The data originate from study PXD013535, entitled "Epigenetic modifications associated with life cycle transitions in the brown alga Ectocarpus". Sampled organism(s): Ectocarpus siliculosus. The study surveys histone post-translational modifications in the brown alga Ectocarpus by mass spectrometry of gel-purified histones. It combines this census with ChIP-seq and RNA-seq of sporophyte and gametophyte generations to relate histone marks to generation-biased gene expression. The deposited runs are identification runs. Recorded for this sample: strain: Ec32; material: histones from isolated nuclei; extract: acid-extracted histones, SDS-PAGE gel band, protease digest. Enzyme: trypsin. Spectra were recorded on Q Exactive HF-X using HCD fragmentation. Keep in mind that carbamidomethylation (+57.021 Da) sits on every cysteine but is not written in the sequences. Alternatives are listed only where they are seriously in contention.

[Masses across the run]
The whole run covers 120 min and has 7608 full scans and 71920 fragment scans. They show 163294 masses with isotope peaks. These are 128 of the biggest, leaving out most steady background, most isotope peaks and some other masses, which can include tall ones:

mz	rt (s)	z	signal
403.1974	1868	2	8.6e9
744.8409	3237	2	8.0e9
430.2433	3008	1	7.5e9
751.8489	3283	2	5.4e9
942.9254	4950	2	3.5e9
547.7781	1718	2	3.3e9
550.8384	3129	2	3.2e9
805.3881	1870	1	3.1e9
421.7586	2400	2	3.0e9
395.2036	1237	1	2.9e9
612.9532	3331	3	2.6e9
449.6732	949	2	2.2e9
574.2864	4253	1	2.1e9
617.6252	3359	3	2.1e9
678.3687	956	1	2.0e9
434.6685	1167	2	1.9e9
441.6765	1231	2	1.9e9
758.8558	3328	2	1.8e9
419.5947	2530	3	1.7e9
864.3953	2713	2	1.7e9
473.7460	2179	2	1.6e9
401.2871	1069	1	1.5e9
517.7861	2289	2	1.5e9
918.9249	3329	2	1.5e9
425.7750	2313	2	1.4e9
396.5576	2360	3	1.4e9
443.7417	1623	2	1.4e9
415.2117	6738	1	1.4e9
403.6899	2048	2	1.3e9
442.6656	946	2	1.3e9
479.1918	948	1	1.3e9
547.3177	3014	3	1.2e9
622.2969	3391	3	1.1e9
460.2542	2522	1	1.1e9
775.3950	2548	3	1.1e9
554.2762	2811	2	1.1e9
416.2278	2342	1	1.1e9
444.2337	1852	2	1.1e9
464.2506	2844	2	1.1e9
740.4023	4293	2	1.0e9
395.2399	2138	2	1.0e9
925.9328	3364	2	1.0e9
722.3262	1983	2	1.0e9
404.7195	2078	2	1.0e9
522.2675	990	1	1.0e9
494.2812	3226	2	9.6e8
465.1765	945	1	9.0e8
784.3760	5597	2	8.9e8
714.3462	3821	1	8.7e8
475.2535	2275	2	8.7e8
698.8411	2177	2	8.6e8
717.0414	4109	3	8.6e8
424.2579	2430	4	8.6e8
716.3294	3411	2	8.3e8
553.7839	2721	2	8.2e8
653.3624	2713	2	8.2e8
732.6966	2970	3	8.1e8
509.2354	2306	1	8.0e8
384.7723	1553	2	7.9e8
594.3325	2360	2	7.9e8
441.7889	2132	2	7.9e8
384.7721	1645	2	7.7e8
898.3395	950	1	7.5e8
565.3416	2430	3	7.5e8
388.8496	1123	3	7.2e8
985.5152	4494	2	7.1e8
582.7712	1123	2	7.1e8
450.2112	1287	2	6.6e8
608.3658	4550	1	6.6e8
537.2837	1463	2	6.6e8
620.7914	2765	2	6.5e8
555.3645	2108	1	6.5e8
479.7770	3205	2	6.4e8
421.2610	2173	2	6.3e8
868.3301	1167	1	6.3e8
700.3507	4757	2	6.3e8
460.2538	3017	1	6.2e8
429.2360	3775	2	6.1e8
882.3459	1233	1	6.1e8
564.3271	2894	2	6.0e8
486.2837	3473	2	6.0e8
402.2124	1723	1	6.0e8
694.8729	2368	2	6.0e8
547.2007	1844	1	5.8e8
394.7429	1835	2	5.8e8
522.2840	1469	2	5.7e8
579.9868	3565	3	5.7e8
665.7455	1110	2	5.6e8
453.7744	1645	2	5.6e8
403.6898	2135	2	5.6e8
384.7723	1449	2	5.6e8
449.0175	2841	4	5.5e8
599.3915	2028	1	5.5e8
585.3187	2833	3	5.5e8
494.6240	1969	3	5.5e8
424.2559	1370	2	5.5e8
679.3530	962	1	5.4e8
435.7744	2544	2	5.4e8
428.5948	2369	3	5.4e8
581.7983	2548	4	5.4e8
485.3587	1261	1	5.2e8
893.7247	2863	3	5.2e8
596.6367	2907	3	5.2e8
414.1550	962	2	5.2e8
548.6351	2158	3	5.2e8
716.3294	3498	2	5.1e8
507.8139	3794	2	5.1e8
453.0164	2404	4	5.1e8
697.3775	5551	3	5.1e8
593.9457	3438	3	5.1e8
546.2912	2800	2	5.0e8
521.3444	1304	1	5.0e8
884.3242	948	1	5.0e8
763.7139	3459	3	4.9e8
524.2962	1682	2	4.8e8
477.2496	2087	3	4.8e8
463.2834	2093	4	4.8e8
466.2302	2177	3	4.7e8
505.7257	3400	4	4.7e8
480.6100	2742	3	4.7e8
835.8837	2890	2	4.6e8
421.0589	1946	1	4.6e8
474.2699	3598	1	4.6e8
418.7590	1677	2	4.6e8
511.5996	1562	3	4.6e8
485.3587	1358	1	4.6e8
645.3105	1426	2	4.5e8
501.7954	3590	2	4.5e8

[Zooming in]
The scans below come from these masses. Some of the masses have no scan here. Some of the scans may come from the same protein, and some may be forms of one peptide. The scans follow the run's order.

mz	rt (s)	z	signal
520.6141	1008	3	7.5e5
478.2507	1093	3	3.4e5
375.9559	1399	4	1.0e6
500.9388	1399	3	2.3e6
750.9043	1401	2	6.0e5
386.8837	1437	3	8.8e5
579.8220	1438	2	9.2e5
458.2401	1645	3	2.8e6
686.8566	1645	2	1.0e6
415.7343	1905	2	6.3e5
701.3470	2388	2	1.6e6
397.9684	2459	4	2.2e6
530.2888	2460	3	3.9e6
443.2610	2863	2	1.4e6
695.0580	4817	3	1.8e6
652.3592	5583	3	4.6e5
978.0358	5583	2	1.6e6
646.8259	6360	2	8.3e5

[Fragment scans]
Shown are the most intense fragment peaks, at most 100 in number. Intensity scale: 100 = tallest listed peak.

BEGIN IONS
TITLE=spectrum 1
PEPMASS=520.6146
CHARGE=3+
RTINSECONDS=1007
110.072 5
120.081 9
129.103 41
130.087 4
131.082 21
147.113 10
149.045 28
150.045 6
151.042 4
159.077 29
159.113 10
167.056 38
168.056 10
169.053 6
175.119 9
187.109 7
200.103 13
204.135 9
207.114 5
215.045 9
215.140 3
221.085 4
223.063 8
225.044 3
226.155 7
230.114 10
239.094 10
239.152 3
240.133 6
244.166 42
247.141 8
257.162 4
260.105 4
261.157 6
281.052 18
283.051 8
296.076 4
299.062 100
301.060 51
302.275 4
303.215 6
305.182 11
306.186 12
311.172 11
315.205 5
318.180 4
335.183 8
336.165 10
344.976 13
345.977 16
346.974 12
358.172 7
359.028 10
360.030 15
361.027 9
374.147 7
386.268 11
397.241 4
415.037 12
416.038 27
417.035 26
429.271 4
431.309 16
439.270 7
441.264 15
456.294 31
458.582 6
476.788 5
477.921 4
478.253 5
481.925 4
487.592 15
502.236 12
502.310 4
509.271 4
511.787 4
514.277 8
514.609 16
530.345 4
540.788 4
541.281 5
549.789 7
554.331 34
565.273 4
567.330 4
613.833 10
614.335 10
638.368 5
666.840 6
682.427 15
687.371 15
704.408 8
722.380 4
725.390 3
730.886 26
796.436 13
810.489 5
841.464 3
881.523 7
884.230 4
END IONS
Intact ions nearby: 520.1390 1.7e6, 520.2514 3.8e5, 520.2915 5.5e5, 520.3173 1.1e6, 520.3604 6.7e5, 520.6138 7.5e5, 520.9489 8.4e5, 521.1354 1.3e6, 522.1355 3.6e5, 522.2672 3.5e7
Best hit: VSFKQEHSADKRK (confidence 99%)
Peak labels: H immonium (110.072), F immonium (120.081), y(1)-H2O (129.103), y(1)-NH3 (130.087), y(1) (147.113), a(2) (159.113), b(2) (187.109), y(2) (303.215), a(3) (306.186), y(3) (431.309), y(11)+++ (458.582), y(12)+++ (487.592), parent-H2O+++ (514.609), y(9)-H2O++ (540.788), y(9)-NH3++ (541.281), y(9)++ (549.789), b(10)++ (565.273), y(10)++ (613.833), y(10)++ isotope (614.335), y(11)++ (687.371), y(6) (704.408), y(12)-NH3++ (722.380), y(12)++ (730.886), y(7) (841.464)
Apparently also in the isolation window: SAAQKPAAAPK [z=2] - b(2) (159.077), b(3) (230.114), y(2) (244.166), y(3) (315.205), b(4) (358.172), y(6) (554.331), y(7) (682.427), b(9) (796.436), y(8) (810.489), y(9) (881.523)

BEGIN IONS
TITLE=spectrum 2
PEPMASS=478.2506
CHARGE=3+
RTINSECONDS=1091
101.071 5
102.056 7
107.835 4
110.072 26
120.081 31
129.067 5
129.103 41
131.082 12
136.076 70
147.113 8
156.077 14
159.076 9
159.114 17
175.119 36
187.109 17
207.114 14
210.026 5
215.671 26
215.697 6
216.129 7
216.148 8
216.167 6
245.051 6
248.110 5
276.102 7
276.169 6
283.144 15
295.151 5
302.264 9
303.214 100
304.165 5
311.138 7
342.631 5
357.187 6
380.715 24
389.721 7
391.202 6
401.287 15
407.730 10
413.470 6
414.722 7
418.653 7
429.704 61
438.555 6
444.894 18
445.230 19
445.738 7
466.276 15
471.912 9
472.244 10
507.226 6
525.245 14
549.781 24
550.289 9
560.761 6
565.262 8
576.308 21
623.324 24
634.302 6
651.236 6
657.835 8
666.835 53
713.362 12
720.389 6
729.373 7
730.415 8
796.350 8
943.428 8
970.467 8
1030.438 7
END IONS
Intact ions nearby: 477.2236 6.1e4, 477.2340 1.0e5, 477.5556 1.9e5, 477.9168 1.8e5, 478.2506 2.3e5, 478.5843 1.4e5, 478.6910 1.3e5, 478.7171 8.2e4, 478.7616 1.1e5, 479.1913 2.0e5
Best hit: VSFKQEHSADKR selected as M+1 (confidence 99%)
Peak labels: Q immonium (101.071), E immonium (102.056), H immonium (110.072), F immonium (120.081), a(2) (159.114), y(1) (175.119), b(2) (187.109), y(2) (303.214), y(6)++ (357.187), y(11)+++ (444.894), y(11)+++ isotope (445.230), parent-H2O+++ (471.912), b(8)++ (472.244), y(9)++ (549.781), b(10)++ (565.262), y(5) (576.308), y(10)++ (623.324), y(11)-H2O++ (657.835), y(11)++ (666.835), y(6) (713.362), y(8) (970.467)

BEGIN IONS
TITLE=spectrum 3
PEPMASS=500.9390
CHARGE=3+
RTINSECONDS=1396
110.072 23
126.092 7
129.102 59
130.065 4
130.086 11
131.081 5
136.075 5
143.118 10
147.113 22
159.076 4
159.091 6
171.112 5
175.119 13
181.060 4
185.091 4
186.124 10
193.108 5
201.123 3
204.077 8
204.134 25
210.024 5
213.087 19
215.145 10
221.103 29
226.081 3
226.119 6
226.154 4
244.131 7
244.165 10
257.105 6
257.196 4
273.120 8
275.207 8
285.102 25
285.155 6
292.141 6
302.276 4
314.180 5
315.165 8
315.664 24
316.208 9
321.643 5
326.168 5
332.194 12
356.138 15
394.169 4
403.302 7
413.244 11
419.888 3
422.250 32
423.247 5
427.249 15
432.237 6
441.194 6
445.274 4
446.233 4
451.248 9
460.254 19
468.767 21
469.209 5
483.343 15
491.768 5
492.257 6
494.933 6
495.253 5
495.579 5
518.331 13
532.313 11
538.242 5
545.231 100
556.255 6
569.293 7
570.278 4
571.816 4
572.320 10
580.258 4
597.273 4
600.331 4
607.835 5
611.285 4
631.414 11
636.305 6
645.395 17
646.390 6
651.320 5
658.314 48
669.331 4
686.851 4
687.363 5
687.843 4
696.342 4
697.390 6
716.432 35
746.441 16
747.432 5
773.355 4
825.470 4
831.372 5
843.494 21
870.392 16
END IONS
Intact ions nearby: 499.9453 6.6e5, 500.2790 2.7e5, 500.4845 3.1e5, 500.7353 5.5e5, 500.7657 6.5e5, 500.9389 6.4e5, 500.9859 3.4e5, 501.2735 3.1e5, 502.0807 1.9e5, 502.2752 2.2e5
Best hit: ADRSDIPDIDKKK (confidence 99%)
Peak labels: y(1)-H2O (129.102), y(1)-NH3 (130.086), y(1) (147.113), a(2) (159.076), y(2)-H2O (257.196), b(5)++ (273.120), y(2) (275.207), y(5)++ (316.208), y(3) (403.302), y(7)-H2O++ (413.244), y(7)++ (422.250), parent-H2O+++ (494.933), y(4) (518.331), b(5) (545.231), int. PDIDK (569.293), y(5) (631.414), b(6) (658.314), b(12)-NH3++ (669.331), int. PDIDKK (697.390), y(6) (746.441), y(7) (843.494), b(8) (870.392)
Apparently also in the isolation window: M(ox)HALSIQGK [z=2] - y(2) (204.134), b(2) (285.102), y(3) (332.194), b(3) (356.138), y(4) (445.274), b(5) (556.255), y(6) (645.395), y(7) (716.432)

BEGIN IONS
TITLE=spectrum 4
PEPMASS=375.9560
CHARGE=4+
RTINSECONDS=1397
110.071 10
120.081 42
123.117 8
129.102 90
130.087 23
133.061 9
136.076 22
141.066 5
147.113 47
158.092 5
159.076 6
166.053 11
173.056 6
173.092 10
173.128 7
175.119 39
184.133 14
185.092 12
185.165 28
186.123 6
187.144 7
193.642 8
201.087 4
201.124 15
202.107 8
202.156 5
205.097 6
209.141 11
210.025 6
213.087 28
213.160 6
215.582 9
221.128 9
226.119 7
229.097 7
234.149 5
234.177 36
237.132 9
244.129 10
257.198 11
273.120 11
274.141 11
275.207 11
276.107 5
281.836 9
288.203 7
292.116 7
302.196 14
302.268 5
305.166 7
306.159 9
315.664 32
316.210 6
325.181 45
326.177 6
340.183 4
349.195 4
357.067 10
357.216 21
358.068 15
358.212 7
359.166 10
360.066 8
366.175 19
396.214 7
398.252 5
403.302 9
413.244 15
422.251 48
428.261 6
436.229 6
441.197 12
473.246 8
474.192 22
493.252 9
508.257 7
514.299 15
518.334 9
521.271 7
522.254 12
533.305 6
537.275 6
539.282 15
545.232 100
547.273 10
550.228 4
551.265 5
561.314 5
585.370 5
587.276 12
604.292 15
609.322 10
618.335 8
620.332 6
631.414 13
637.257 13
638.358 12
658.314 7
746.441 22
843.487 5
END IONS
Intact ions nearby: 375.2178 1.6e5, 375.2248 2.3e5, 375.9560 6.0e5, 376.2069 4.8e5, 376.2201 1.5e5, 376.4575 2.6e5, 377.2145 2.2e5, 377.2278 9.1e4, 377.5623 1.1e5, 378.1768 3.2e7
The same neutral mass as scan 3, in a different charge state and at about the same time. Recurring here: scan 3's y(2), y(3), y(4), y(5), y(5)++, y(6), y(7) and y(7)++.
Best hit: ADRSDIPDIDKKK (confidence 99%)
Peak labels: y(1)-H2O (129.102), y(1)-NH3 (130.087), y(1) (147.113), a(2) (159.076), y(3)-NH3++ (193.642), y(3)++ (202.156), y(2)-H2O (257.198), b(5)++ (273.120), y(2) (275.207), y(7)+++ (281.836), y(5)++ (316.210), int. IDK (357.216), int. DRS (359.166), y(3) (403.302), y(7)-H2O++ (413.244), y(7)++ (422.251), int. DIPD (441.197), int. DRSD (474.192), y(4) (518.334), b(5) (545.232), y(5) (631.414), b(6) (658.314), y(6) (746.441), y(7) (843.487)

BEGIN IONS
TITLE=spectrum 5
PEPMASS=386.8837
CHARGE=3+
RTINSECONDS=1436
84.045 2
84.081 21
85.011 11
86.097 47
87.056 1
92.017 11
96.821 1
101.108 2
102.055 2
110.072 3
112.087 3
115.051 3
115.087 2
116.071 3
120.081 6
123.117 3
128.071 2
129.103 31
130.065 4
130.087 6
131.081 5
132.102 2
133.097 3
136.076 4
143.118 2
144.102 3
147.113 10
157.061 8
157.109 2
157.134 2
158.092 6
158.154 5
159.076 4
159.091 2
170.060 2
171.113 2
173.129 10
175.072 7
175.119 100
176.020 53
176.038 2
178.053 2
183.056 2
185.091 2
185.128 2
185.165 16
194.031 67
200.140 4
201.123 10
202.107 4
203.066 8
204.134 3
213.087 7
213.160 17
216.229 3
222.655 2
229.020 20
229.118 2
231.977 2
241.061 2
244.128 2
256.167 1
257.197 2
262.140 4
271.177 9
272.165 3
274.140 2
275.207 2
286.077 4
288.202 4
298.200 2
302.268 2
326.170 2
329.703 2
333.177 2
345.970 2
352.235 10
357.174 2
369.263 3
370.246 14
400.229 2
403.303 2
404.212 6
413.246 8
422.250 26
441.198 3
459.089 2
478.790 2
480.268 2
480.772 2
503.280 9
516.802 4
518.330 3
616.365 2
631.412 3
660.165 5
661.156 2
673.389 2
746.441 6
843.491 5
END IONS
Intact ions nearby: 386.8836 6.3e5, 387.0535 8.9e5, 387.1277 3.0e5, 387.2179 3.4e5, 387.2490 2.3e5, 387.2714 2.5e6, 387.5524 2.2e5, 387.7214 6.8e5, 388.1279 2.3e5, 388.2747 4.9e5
Compared with scan 4, this peptide measures about 342.17 Da lighter. Shared peaks include scan 4's y(1), y(2), y(3), y(4), y(5), y(6), y(7) and y(7)++. Moved by the same mass: that scan's b(5) to 203.066 (b(2) here).
Best hit: SDIPDIDKKK (confidence 99%)
Peak labels: K-NH3 immonium (84.081), L/I immonium (86.097), K immonium (101.108), y(1)-H2O (129.103), y(1)-NH3 (130.087), y(1) (147.113), a(2) (175.072), b(2) (203.066), y(2)-H2O (257.197), y(2) (275.207), y(3) (403.303), y(7)-H2O++ (413.246), y(7)++ (422.250), y(8)++ (478.790), y(4) (518.330), y(5) (631.412), y(6) (746.441), y(7) (843.491)

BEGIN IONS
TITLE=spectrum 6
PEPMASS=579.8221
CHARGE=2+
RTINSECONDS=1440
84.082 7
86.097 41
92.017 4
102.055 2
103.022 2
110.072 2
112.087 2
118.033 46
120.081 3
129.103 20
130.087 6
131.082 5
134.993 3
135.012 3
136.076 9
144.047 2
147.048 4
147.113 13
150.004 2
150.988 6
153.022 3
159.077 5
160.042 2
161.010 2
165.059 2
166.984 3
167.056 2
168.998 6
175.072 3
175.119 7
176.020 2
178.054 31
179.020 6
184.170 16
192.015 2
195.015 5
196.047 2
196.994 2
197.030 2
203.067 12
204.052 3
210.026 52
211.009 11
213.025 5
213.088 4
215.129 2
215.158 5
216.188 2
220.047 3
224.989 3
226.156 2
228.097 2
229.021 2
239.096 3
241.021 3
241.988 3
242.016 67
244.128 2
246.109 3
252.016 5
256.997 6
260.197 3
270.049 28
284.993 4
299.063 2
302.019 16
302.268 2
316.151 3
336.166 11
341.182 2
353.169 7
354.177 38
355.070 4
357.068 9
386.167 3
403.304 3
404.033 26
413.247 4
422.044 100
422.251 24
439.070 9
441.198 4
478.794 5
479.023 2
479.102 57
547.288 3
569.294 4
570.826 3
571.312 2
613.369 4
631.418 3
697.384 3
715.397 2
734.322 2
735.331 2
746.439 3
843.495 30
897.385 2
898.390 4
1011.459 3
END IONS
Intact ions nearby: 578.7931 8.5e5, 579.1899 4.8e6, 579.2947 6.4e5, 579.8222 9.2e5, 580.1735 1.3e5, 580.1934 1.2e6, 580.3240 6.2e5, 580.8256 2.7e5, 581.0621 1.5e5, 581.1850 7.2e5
The same neutral mass as scan 5, at another charge and at about the same time. Shared peaks include scan 5's b(2), y(1), y(3), y(5), y(6), y(7), y(7)++ and y(8)++.
Best hit: SDIPDIDKKK (confidence 99%)
Peak labels: K-NH3 immonium (84.082), L/I immonium (86.097), y(1)-H2O (129.103), y(1)-NH3 (130.087), y(1) (147.113), a(2) (175.072), b(2) (203.067), b(3) (316.151), y(3) (403.304), y(7)-H2O++ (413.247), y(7)++ (422.251), y(8)++ (478.794), parent-NH3++ (571.312), y(5) (631.418), y(6) (746.439), y(7) (843.495)

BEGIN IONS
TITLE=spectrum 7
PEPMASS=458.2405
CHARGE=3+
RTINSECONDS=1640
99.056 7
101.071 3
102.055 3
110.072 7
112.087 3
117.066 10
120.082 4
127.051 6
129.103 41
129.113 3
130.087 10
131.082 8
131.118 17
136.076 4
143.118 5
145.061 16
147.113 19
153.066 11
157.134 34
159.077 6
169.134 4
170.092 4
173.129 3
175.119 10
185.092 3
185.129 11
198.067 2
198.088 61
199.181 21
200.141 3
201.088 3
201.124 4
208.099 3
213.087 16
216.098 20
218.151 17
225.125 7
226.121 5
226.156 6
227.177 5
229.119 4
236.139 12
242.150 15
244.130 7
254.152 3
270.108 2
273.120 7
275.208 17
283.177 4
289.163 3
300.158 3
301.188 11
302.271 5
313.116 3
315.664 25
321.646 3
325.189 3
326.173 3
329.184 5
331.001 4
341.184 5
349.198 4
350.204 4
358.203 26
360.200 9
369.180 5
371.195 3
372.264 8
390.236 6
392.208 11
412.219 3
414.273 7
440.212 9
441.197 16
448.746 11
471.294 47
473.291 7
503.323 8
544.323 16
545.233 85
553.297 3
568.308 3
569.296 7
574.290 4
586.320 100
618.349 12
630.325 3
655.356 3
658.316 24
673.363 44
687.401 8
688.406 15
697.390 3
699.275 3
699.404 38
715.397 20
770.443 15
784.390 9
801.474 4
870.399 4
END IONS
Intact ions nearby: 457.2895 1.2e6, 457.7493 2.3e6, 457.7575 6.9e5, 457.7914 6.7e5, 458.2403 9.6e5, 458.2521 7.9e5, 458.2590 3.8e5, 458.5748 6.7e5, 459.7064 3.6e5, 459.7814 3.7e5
Against scan 4, the neutral mass is about 128.10 Da lighter. Recurring here: that scan's b(5), b(5)++, b(6), y(1) and y(2). Moved by the same mass, divided by the ion's charge: scan 4's y(4) to 390.236 (y(3) here), y(5) to 503.323 (y(4) here), y(6) to 618.349 (y(5) here), y(7) to 715.397 (y(6) here), y(7)++ to 358.203 (y(6)++ here).
Best hit: ADRSDIPDIDKK (confidence 99%)
Peak labels: R-NH3 immonium (112.087), y(1)-H2O (129.103), R immonium (129.113), y(1)-NH3 (130.087), y(1) (147.113), a(2) (159.077), b(5)++ (273.120), y(2) (275.208), int. DIP (326.173), y(6)-H2O++ (349.198), y(6)++ (358.203), b(7)-H2O++ (369.180), y(3) (390.236), int. DIPD (441.197), y(4) (503.323), b(5) (545.233), int. PDIDK (569.296), y(5) (618.349), a(6) (630.325), b(6) (658.316), y(6)-H2O (697.390), y(6) (715.397), b(8) (870.399)
Apparently also in the isolation window: LQEALANR [z=2] - y(1) (175.119), b(2) (242.150), y(2) (289.163), y(3) (360.200), b(3) (371.195), y(5) (544.323), y(6) (673.363)

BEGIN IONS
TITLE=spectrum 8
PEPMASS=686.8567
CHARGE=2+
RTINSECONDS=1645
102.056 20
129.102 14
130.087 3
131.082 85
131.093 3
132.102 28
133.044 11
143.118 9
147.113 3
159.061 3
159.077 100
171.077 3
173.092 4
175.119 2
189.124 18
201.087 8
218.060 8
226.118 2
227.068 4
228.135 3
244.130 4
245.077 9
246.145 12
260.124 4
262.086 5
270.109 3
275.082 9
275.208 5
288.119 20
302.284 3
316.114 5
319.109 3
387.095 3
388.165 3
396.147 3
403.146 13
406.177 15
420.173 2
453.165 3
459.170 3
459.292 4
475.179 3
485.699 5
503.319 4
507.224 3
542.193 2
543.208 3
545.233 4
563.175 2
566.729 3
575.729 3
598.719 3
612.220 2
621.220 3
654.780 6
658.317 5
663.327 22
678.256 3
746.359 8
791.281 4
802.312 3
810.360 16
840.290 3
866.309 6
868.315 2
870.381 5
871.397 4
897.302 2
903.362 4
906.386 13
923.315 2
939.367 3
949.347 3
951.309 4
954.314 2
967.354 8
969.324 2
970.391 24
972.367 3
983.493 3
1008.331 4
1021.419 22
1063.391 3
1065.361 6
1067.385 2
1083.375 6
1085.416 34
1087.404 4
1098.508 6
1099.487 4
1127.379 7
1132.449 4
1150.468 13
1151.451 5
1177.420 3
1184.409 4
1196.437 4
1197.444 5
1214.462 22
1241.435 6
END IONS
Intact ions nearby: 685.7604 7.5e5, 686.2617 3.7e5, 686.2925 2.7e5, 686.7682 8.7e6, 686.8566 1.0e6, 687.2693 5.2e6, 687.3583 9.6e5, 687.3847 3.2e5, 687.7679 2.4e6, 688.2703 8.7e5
The same neutral mass as scan 7, at another charge and at about the same time. Shared peaks include that scan's b(5), b(6), y(1), y(2) and y(4).
Best hit: ADRSDIPDIDKK (confidence 99%)
Peak labels: y(1)-H2O (129.102), y(1)-NH3 (130.087), y(1) (147.113), a(2) (159.077), y(2) (275.208), y(4) (503.319), b(5) (545.233), b(6) (658.317), b(10) (1098.508)

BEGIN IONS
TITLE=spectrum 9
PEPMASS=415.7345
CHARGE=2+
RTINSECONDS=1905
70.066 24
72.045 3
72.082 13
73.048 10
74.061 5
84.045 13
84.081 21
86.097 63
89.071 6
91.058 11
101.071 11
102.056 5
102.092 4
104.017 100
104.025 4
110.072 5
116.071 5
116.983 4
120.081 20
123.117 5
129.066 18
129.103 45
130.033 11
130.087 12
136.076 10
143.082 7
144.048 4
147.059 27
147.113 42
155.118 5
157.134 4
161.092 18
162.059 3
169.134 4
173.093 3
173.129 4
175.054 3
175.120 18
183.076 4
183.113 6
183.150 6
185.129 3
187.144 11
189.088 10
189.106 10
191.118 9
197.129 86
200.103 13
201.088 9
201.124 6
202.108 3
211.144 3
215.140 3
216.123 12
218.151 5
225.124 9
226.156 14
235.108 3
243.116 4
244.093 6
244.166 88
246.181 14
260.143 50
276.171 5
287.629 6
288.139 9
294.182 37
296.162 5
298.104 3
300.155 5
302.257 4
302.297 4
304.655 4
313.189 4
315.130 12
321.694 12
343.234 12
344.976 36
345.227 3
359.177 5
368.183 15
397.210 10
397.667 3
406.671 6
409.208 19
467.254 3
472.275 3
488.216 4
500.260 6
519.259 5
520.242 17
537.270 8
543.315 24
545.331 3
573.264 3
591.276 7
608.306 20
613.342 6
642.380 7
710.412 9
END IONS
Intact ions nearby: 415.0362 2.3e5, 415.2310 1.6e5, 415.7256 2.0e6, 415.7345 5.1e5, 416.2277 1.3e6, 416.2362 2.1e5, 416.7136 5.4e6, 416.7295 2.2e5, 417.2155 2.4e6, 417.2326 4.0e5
Best hit: TSPLADVK (confidence 35%)
Peak labels: P immonium (70.066), V immonium (72.082), a(1) (74.061), K-NH3 immonium (84.081), L/I immonium (86.097), y(1)-H2O (129.103), y(1)-NH3 (130.087), y(1) (147.113), a(2) (161.092), b(2) (189.088), y(2) (246.181), y(6)++ (321.694), y(5) (545.331), y(6) (642.380)

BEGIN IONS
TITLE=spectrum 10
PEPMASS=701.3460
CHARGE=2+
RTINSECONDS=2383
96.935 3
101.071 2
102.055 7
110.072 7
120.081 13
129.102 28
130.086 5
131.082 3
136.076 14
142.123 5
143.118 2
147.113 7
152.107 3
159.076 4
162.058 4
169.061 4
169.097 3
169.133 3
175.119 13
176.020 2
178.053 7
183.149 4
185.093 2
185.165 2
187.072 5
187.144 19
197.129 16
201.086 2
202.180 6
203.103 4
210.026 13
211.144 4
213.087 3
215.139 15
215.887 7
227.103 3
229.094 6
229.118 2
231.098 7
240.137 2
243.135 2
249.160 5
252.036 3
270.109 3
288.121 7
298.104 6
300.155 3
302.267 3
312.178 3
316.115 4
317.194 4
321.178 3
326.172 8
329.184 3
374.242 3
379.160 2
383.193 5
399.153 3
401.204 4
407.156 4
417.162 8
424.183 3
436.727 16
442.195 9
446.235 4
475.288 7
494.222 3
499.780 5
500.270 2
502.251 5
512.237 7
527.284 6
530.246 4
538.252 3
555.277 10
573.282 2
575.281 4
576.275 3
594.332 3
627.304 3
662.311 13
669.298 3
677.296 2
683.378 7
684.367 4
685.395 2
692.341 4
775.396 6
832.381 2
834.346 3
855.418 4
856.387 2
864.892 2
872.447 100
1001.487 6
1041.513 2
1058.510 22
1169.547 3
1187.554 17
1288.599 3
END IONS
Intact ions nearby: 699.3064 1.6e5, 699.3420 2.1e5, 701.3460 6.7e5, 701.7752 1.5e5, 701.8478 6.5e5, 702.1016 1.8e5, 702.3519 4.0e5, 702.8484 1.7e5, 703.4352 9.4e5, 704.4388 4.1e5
Best hit: LTEGEPLSEEAAR (confidence 99%)
Peak labels: E immonium (102.055), int. EG-CO (159.076), int. EG-H2O (169.061), y(1) (175.119), int. PL-CO (183.149), int. EG (187.072), a(2) (187.144), b(2)-H2O (197.129), int. EA (201.086), int. TE-CO (203.103), int. PL (211.144), int. TE-H2O (213.087), b(2) (215.139), int. EP (227.103), int. TE (231.098), int. TEG-H2O (270.109), int. TEG (288.121), int. EGE-H2O (298.104), int. EGE (316.115), y(3) (317.194), b(3)-H2O (326.172), b(4)-H2O (383.193), b(4) (401.204), int. TEGE (417.162), y(8)++ (436.727), y(4) (446.235), a(5) (502.251), b(5)-H2O (512.237), b(5) (530.246), y(5) (575.281), b(6) (627.304), y(6) (662.311), parent-H2O++ (692.341), y(7) (775.396), y(8)-NH3 (855.418), y(8) (872.447), y(9) (1001.487), y(10) (1058.510), y(11)-H2O (1169.547), y(11) (1187.554), y(12) (1288.599)

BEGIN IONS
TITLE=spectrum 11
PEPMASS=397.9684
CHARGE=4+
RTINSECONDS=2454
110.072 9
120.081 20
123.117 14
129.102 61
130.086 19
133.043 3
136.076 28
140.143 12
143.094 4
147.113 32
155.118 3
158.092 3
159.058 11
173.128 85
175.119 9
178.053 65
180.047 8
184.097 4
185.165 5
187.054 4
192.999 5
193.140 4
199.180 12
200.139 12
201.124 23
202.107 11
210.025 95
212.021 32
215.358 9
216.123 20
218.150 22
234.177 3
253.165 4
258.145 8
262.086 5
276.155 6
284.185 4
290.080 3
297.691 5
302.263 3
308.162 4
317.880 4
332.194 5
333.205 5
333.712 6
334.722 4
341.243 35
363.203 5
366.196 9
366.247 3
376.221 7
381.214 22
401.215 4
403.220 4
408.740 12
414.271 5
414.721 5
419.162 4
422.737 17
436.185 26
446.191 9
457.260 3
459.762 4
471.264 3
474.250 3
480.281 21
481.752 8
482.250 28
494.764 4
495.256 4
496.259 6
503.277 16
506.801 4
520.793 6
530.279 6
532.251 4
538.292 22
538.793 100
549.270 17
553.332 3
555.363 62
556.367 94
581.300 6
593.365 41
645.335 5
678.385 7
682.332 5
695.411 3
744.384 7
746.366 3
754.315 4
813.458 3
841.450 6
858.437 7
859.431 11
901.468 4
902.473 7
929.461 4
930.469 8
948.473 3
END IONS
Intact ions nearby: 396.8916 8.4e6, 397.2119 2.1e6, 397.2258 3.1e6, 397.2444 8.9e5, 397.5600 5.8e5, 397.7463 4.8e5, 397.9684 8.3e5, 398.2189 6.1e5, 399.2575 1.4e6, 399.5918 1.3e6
Best hit: AKYPDRIPVICEK (confidence 90%)
Peak labels: y(1)-H2O (129.102), y(1)-NH3 (130.086), C(cam) immonium (133.043), Y immonium (136.076), y(1) (147.113), b(2) (200.139), y(2)-H2O (258.145), y(2) (276.155), b(3) (363.203), b(6)++ (366.196), y(3)-NH3 (419.162), b(7)++ (422.737), y(3) (436.185), b(8)++ (471.264), b(9)++ (520.793), y(4) (549.270), y(7)-NH3 (841.450)

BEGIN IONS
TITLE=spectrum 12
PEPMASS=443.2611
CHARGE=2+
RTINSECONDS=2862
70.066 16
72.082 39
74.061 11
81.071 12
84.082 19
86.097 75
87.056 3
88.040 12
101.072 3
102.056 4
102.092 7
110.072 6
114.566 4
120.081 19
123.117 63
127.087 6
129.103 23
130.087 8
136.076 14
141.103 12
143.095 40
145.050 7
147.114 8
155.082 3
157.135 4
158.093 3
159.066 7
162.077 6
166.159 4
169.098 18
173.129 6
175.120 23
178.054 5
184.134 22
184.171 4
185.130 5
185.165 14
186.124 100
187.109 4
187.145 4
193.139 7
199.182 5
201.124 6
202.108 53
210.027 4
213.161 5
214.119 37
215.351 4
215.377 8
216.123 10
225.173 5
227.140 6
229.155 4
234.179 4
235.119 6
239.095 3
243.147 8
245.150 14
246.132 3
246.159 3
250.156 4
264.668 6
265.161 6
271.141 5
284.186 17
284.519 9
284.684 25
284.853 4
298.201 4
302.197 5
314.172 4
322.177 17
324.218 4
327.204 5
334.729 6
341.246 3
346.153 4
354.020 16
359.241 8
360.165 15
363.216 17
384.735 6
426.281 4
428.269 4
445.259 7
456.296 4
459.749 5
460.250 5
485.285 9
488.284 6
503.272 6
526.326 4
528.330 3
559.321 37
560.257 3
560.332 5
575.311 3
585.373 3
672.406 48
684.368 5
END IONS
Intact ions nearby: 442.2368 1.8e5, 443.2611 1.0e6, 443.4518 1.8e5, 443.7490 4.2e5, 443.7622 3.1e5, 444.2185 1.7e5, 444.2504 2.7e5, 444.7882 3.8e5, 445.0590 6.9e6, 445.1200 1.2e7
Best hit: NVIAELAR (confidence 99%)
Peak labels: V immonium (72.082), L/I immonium (86.097), a(1) (87.056), E immonium (102.056), y(1)-NH3 (158.093), y(1) (175.120), a(2) (186.124), b(2) (214.119), y(2) (246.159), int. IAE (314.172), b(3) (327.204), y(3) (359.241), y(4) (488.284), y(5) (559.321), y(6) (672.406)

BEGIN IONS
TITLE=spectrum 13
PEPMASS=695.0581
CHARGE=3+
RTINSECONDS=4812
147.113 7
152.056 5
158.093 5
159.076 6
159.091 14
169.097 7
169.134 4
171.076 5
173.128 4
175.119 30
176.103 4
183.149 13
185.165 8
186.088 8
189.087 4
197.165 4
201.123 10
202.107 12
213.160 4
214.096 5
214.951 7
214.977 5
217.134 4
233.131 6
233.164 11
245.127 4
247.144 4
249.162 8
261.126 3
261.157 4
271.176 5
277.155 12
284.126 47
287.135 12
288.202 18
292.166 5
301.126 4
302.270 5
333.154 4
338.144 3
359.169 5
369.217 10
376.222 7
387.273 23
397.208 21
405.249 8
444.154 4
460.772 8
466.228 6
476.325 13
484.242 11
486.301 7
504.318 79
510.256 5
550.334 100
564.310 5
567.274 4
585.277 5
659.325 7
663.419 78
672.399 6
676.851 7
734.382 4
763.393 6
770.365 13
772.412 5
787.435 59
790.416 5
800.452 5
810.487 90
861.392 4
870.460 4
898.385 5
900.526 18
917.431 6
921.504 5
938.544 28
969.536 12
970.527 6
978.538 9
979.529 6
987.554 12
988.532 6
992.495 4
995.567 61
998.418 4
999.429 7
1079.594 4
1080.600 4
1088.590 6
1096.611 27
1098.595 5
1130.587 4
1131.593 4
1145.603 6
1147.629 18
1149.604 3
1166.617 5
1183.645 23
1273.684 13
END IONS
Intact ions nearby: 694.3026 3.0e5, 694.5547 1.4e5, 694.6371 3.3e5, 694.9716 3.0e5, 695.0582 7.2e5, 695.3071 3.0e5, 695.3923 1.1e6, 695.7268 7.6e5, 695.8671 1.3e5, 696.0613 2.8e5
Best hit: KYLVPADLSTGQFIYVIR (confidence 99%)
Peak labels: y(1)-NH3 (158.093), int. TG (159.076), int. PA (169.097), int. ST-H2O (171.076), int. LS-CO (173.128), y(1) (175.119), int. LV-CO (185.165), int. GQ (186.088), int. ST (189.087), int. LS (201.123), int. LV (213.160), int. FI-CO (233.164), int. YL-CO (249.162), int. FI (261.157), y(2)-NH3 (271.176), int. YL (277.155), int. PAD (284.126), int. TGQ (287.135), y(2) (288.202), b(2) (292.166), int. GQF (333.154), int. YLV (376.222), y(3) (387.273), int. PADL (397.208), b(3) (405.249), a(4) (476.325), int. PADLS (484.242), b(4) (504.318), y(4) (550.334), b(11)-H2O++ (564.310), y(5) (663.419), b(7) (787.435), y(6) (810.487), b(8) (900.526), y(7) (938.544), b(9)-H2O (969.536), b(9)-NH3 (970.527), y(8)-NH3 (978.538), b(9) (987.554), y(8) (995.567), y(9)-NH3 (1079.594), y(9)-NH3 isotope (1080.600), b(10) (1088.590), y(9) (1096.611), y(10)-NH3 (1166.617), y(10) (1183.645), b(12) (1273.684)

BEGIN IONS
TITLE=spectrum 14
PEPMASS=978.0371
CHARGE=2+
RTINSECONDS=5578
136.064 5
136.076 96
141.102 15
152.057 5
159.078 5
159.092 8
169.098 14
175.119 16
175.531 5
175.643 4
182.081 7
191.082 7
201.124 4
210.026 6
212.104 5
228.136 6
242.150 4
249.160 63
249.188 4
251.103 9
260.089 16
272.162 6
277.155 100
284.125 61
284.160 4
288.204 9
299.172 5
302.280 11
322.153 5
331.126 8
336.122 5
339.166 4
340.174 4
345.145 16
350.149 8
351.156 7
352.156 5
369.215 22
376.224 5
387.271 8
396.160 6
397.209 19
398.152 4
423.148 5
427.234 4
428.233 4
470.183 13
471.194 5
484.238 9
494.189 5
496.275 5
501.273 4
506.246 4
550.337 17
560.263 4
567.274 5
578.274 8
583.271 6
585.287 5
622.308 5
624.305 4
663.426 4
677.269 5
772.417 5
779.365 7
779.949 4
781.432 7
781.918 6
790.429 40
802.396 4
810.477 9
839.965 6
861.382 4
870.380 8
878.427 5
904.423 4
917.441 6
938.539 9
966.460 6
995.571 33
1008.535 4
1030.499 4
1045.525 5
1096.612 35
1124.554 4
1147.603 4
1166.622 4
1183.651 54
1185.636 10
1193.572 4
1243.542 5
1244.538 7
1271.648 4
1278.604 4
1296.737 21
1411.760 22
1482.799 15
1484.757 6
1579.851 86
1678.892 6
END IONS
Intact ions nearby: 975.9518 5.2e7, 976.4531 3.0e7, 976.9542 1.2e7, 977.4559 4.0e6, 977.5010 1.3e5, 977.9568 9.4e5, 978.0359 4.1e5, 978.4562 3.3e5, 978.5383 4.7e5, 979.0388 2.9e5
Compared with scan 13, this peptide measures about 128.09 Da lighter. Recurring here: that scan's y(2), y(3), y(4), y(5), y(7), y(8), y(9) and y(10). Moved by the same mass: scan 13's b(3) to 277.155 (b(2) here), b(4) to 376.224 (b(3) here).
Best hit: YLVPADLSTGQFIYVIR (confidence 99%)
Peak labels: Y immonium (136.076), int. PA-CO (141.102), int. TG (159.078), int. PA (169.098), y(1) (175.119), int. LS (201.124), a(2) (249.160), b(2) (277.155), int. PAD (284.125), y(2) (288.204), b(3) (376.224), y(3) (387.271), int. PADL (397.209), int. PADLS (484.238), y(4) (550.337), int. PADLST (585.287), y(5) (663.426), y(14)-H2O++ (781.432), y(14)-NH3++ (781.918), y(14)++ (790.429), y(15)++ (839.965), y(7) (938.539), y(8) (995.571), y(9) (1096.612), y(10)-NH3 (1166.622), y(10) (1183.651), y(11) (1296.737), y(12) (1411.760), y(13) (1482.799), y(14) (1579.851)

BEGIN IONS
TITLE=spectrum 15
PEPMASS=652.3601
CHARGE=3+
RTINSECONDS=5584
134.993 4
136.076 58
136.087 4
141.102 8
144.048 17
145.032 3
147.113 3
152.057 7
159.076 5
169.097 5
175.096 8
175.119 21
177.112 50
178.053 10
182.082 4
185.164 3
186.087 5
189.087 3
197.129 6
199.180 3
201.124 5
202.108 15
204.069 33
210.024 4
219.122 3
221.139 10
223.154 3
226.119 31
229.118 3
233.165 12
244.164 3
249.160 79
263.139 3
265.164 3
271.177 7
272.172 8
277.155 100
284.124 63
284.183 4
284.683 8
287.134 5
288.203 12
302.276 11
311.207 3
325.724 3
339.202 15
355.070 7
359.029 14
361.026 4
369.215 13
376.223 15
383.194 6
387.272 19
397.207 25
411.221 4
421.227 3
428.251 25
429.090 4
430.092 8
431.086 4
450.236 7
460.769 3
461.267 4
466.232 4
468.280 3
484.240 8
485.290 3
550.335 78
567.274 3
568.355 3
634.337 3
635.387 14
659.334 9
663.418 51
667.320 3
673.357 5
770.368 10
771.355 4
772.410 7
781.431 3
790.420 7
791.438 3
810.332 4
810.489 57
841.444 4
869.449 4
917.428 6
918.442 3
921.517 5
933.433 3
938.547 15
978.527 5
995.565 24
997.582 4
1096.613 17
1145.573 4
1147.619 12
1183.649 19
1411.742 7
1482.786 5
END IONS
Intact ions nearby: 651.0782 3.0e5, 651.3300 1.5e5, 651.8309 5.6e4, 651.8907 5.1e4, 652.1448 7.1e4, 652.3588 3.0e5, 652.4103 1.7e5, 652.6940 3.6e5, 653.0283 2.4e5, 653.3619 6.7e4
The same neutral mass as scan 14, in a different charge state and at about the same time. The peaks in common include scan 14's y(5), y(7), y(8), y(9), y(10), y(12), y(13) and y(14)++.
Best hit: YLVPADLSTGQFIYVIR (confidence 99%)
Peak labels: Y immonium (136.076), int. PA-CO (141.102), int. TG (159.076), int. PA (169.097), y(1) (175.119), int. GQ (186.087), int. ST (189.087), int. VP (197.129), int. LS (201.124), int. DL (229.118), a(2) (249.160), int. YV (263.139), y(2)-NH3 (271.177), b(2) (277.155), int. PAD (284.124), int. TGQ (287.134), y(2) (288.203), b(3) (376.223), int. VPAD (383.194), y(3) (387.272), int. PADL (397.207), y(7)-NH3++ (461.267), int. PADLS (484.240), y(4) (550.335), b(6) (659.334), y(5) (663.418), y(14)-H2O++ (781.431), y(14)++ (790.420), y(6) (810.489), b(8)-H2O (841.444), y(7)-NH3 (921.517), y(7) (938.547), y(8)-NH3 (978.527), y(8) (995.565), y(9) (1096.613), b(11) (1145.573), y(10) (1183.649), y(12) (1411.742), y(13) (1482.786)

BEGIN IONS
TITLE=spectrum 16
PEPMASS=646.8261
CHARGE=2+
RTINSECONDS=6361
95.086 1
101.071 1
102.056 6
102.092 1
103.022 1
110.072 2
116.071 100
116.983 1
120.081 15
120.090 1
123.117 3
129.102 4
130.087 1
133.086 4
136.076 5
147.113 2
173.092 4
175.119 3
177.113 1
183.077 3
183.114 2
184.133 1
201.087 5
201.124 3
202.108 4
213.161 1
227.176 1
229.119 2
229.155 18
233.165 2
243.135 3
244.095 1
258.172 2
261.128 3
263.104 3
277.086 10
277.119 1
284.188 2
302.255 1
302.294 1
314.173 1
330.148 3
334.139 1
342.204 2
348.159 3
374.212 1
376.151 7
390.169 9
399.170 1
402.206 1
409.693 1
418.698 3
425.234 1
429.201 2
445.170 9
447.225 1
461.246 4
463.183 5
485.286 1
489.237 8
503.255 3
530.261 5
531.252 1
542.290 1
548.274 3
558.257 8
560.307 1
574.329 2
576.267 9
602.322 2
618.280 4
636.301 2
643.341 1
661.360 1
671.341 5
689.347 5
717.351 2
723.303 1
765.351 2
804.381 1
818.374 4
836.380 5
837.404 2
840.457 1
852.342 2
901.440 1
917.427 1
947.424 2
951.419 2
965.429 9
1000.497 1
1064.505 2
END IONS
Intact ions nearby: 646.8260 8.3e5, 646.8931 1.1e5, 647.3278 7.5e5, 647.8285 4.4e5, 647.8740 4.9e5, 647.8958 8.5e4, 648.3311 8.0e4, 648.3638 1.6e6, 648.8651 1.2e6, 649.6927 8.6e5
Best hit: EAFDIIM(ox)EVLP (confidence 99%)
Peak labels: a(1) (102.056), y(1) (116.071), F immonium (120.081), a(2) (173.092), b(2)-H2O (183.077), b(2) (201.087), int. DI-CO (201.124), int. VL (213.161), int. II (227.176), int. DI (229.119), y(2) (229.155), int. IM(ox) (261.128), int. FD (263.104), int. M(ox)E (277.086), b(3)-H2O (330.148), int. AFD (334.139), int. DII (342.204), b(3) (348.159), int. IIM(ox) (374.212), int. IM(ox)E (390.169), b(4)-H2O (445.170), int. AFDI (447.225), b(4) (463.183), int. DIIM(ox) (489.237), int. IIM(ox)E (503.255), a(5) (548.274), b(5)-H2O (558.257), b(5) (576.267), a(6) (661.360), b(6)-H2O (671.341), b(6) (689.347), b(7)-H2O (818.374), b(7) (836.380), b(8)-H2O (947.424), b(8) (965.429), b(9)-CH4SO (1000.497), b(9) (1064.505)

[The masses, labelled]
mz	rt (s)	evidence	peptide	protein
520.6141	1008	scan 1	VSFKQEHSADKRK	Atg8
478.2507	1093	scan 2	VSFKQEHSADKR selected as M+1	Atg8
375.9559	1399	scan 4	ADRSDIPDIDKKK	Atg8
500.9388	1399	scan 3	ADRSDIPDIDKKK	Atg8
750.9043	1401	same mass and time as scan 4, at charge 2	ADRSDIPDIDKKK	Atg8
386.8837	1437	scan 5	SDIPDIDKKK	Atg8
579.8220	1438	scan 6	SDIPDIDKKK	Atg8
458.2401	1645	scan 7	ADRSDIPDIDKK	Atg8
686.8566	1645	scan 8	ADRSDIPDIDKK	Atg8
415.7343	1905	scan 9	TSPLADVK (only a guess)	Uncharacterized protein (D8LG73), if the peptide is right
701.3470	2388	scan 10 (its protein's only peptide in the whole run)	LTEGEPLSEEAAR	Uncharacterized protein (D7FUR4) (rests on one peptide)
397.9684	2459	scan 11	AKYPDRIPVICEK	Atg8
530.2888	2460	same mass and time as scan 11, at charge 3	AKYPDRIPVICEK	Atg8
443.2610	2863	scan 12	NVIAELAR	Uncharacterized protein (D8LG73)
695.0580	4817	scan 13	KYLVPADLSTGQFIYVIR	Atg8
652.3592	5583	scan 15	YLVPADLSTGQFIYVIR	Atg8
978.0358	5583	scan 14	YLVPADLSTGQFIYVIR	Atg8
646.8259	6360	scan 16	EAFDIIM(ox)EVLP	Uncharacterized protein (D8LG73)

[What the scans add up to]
- Scans 1, 2, 3, 4, 5, 6, 7, 8, 11, 13, 14 and 15: 8 peptides of Autophagy-related protein (Atg8, D7G2U5). These scans cover residues 2-14 and 22-64 of its 115 residues.
- Scans 12 and 16: 2 peptides of Uncharacterized protein (Esi_0158_0012, D8LG73). These scans cover residues 108-115 and 174-184 of its 184 residues. Scan 9 may belong here too.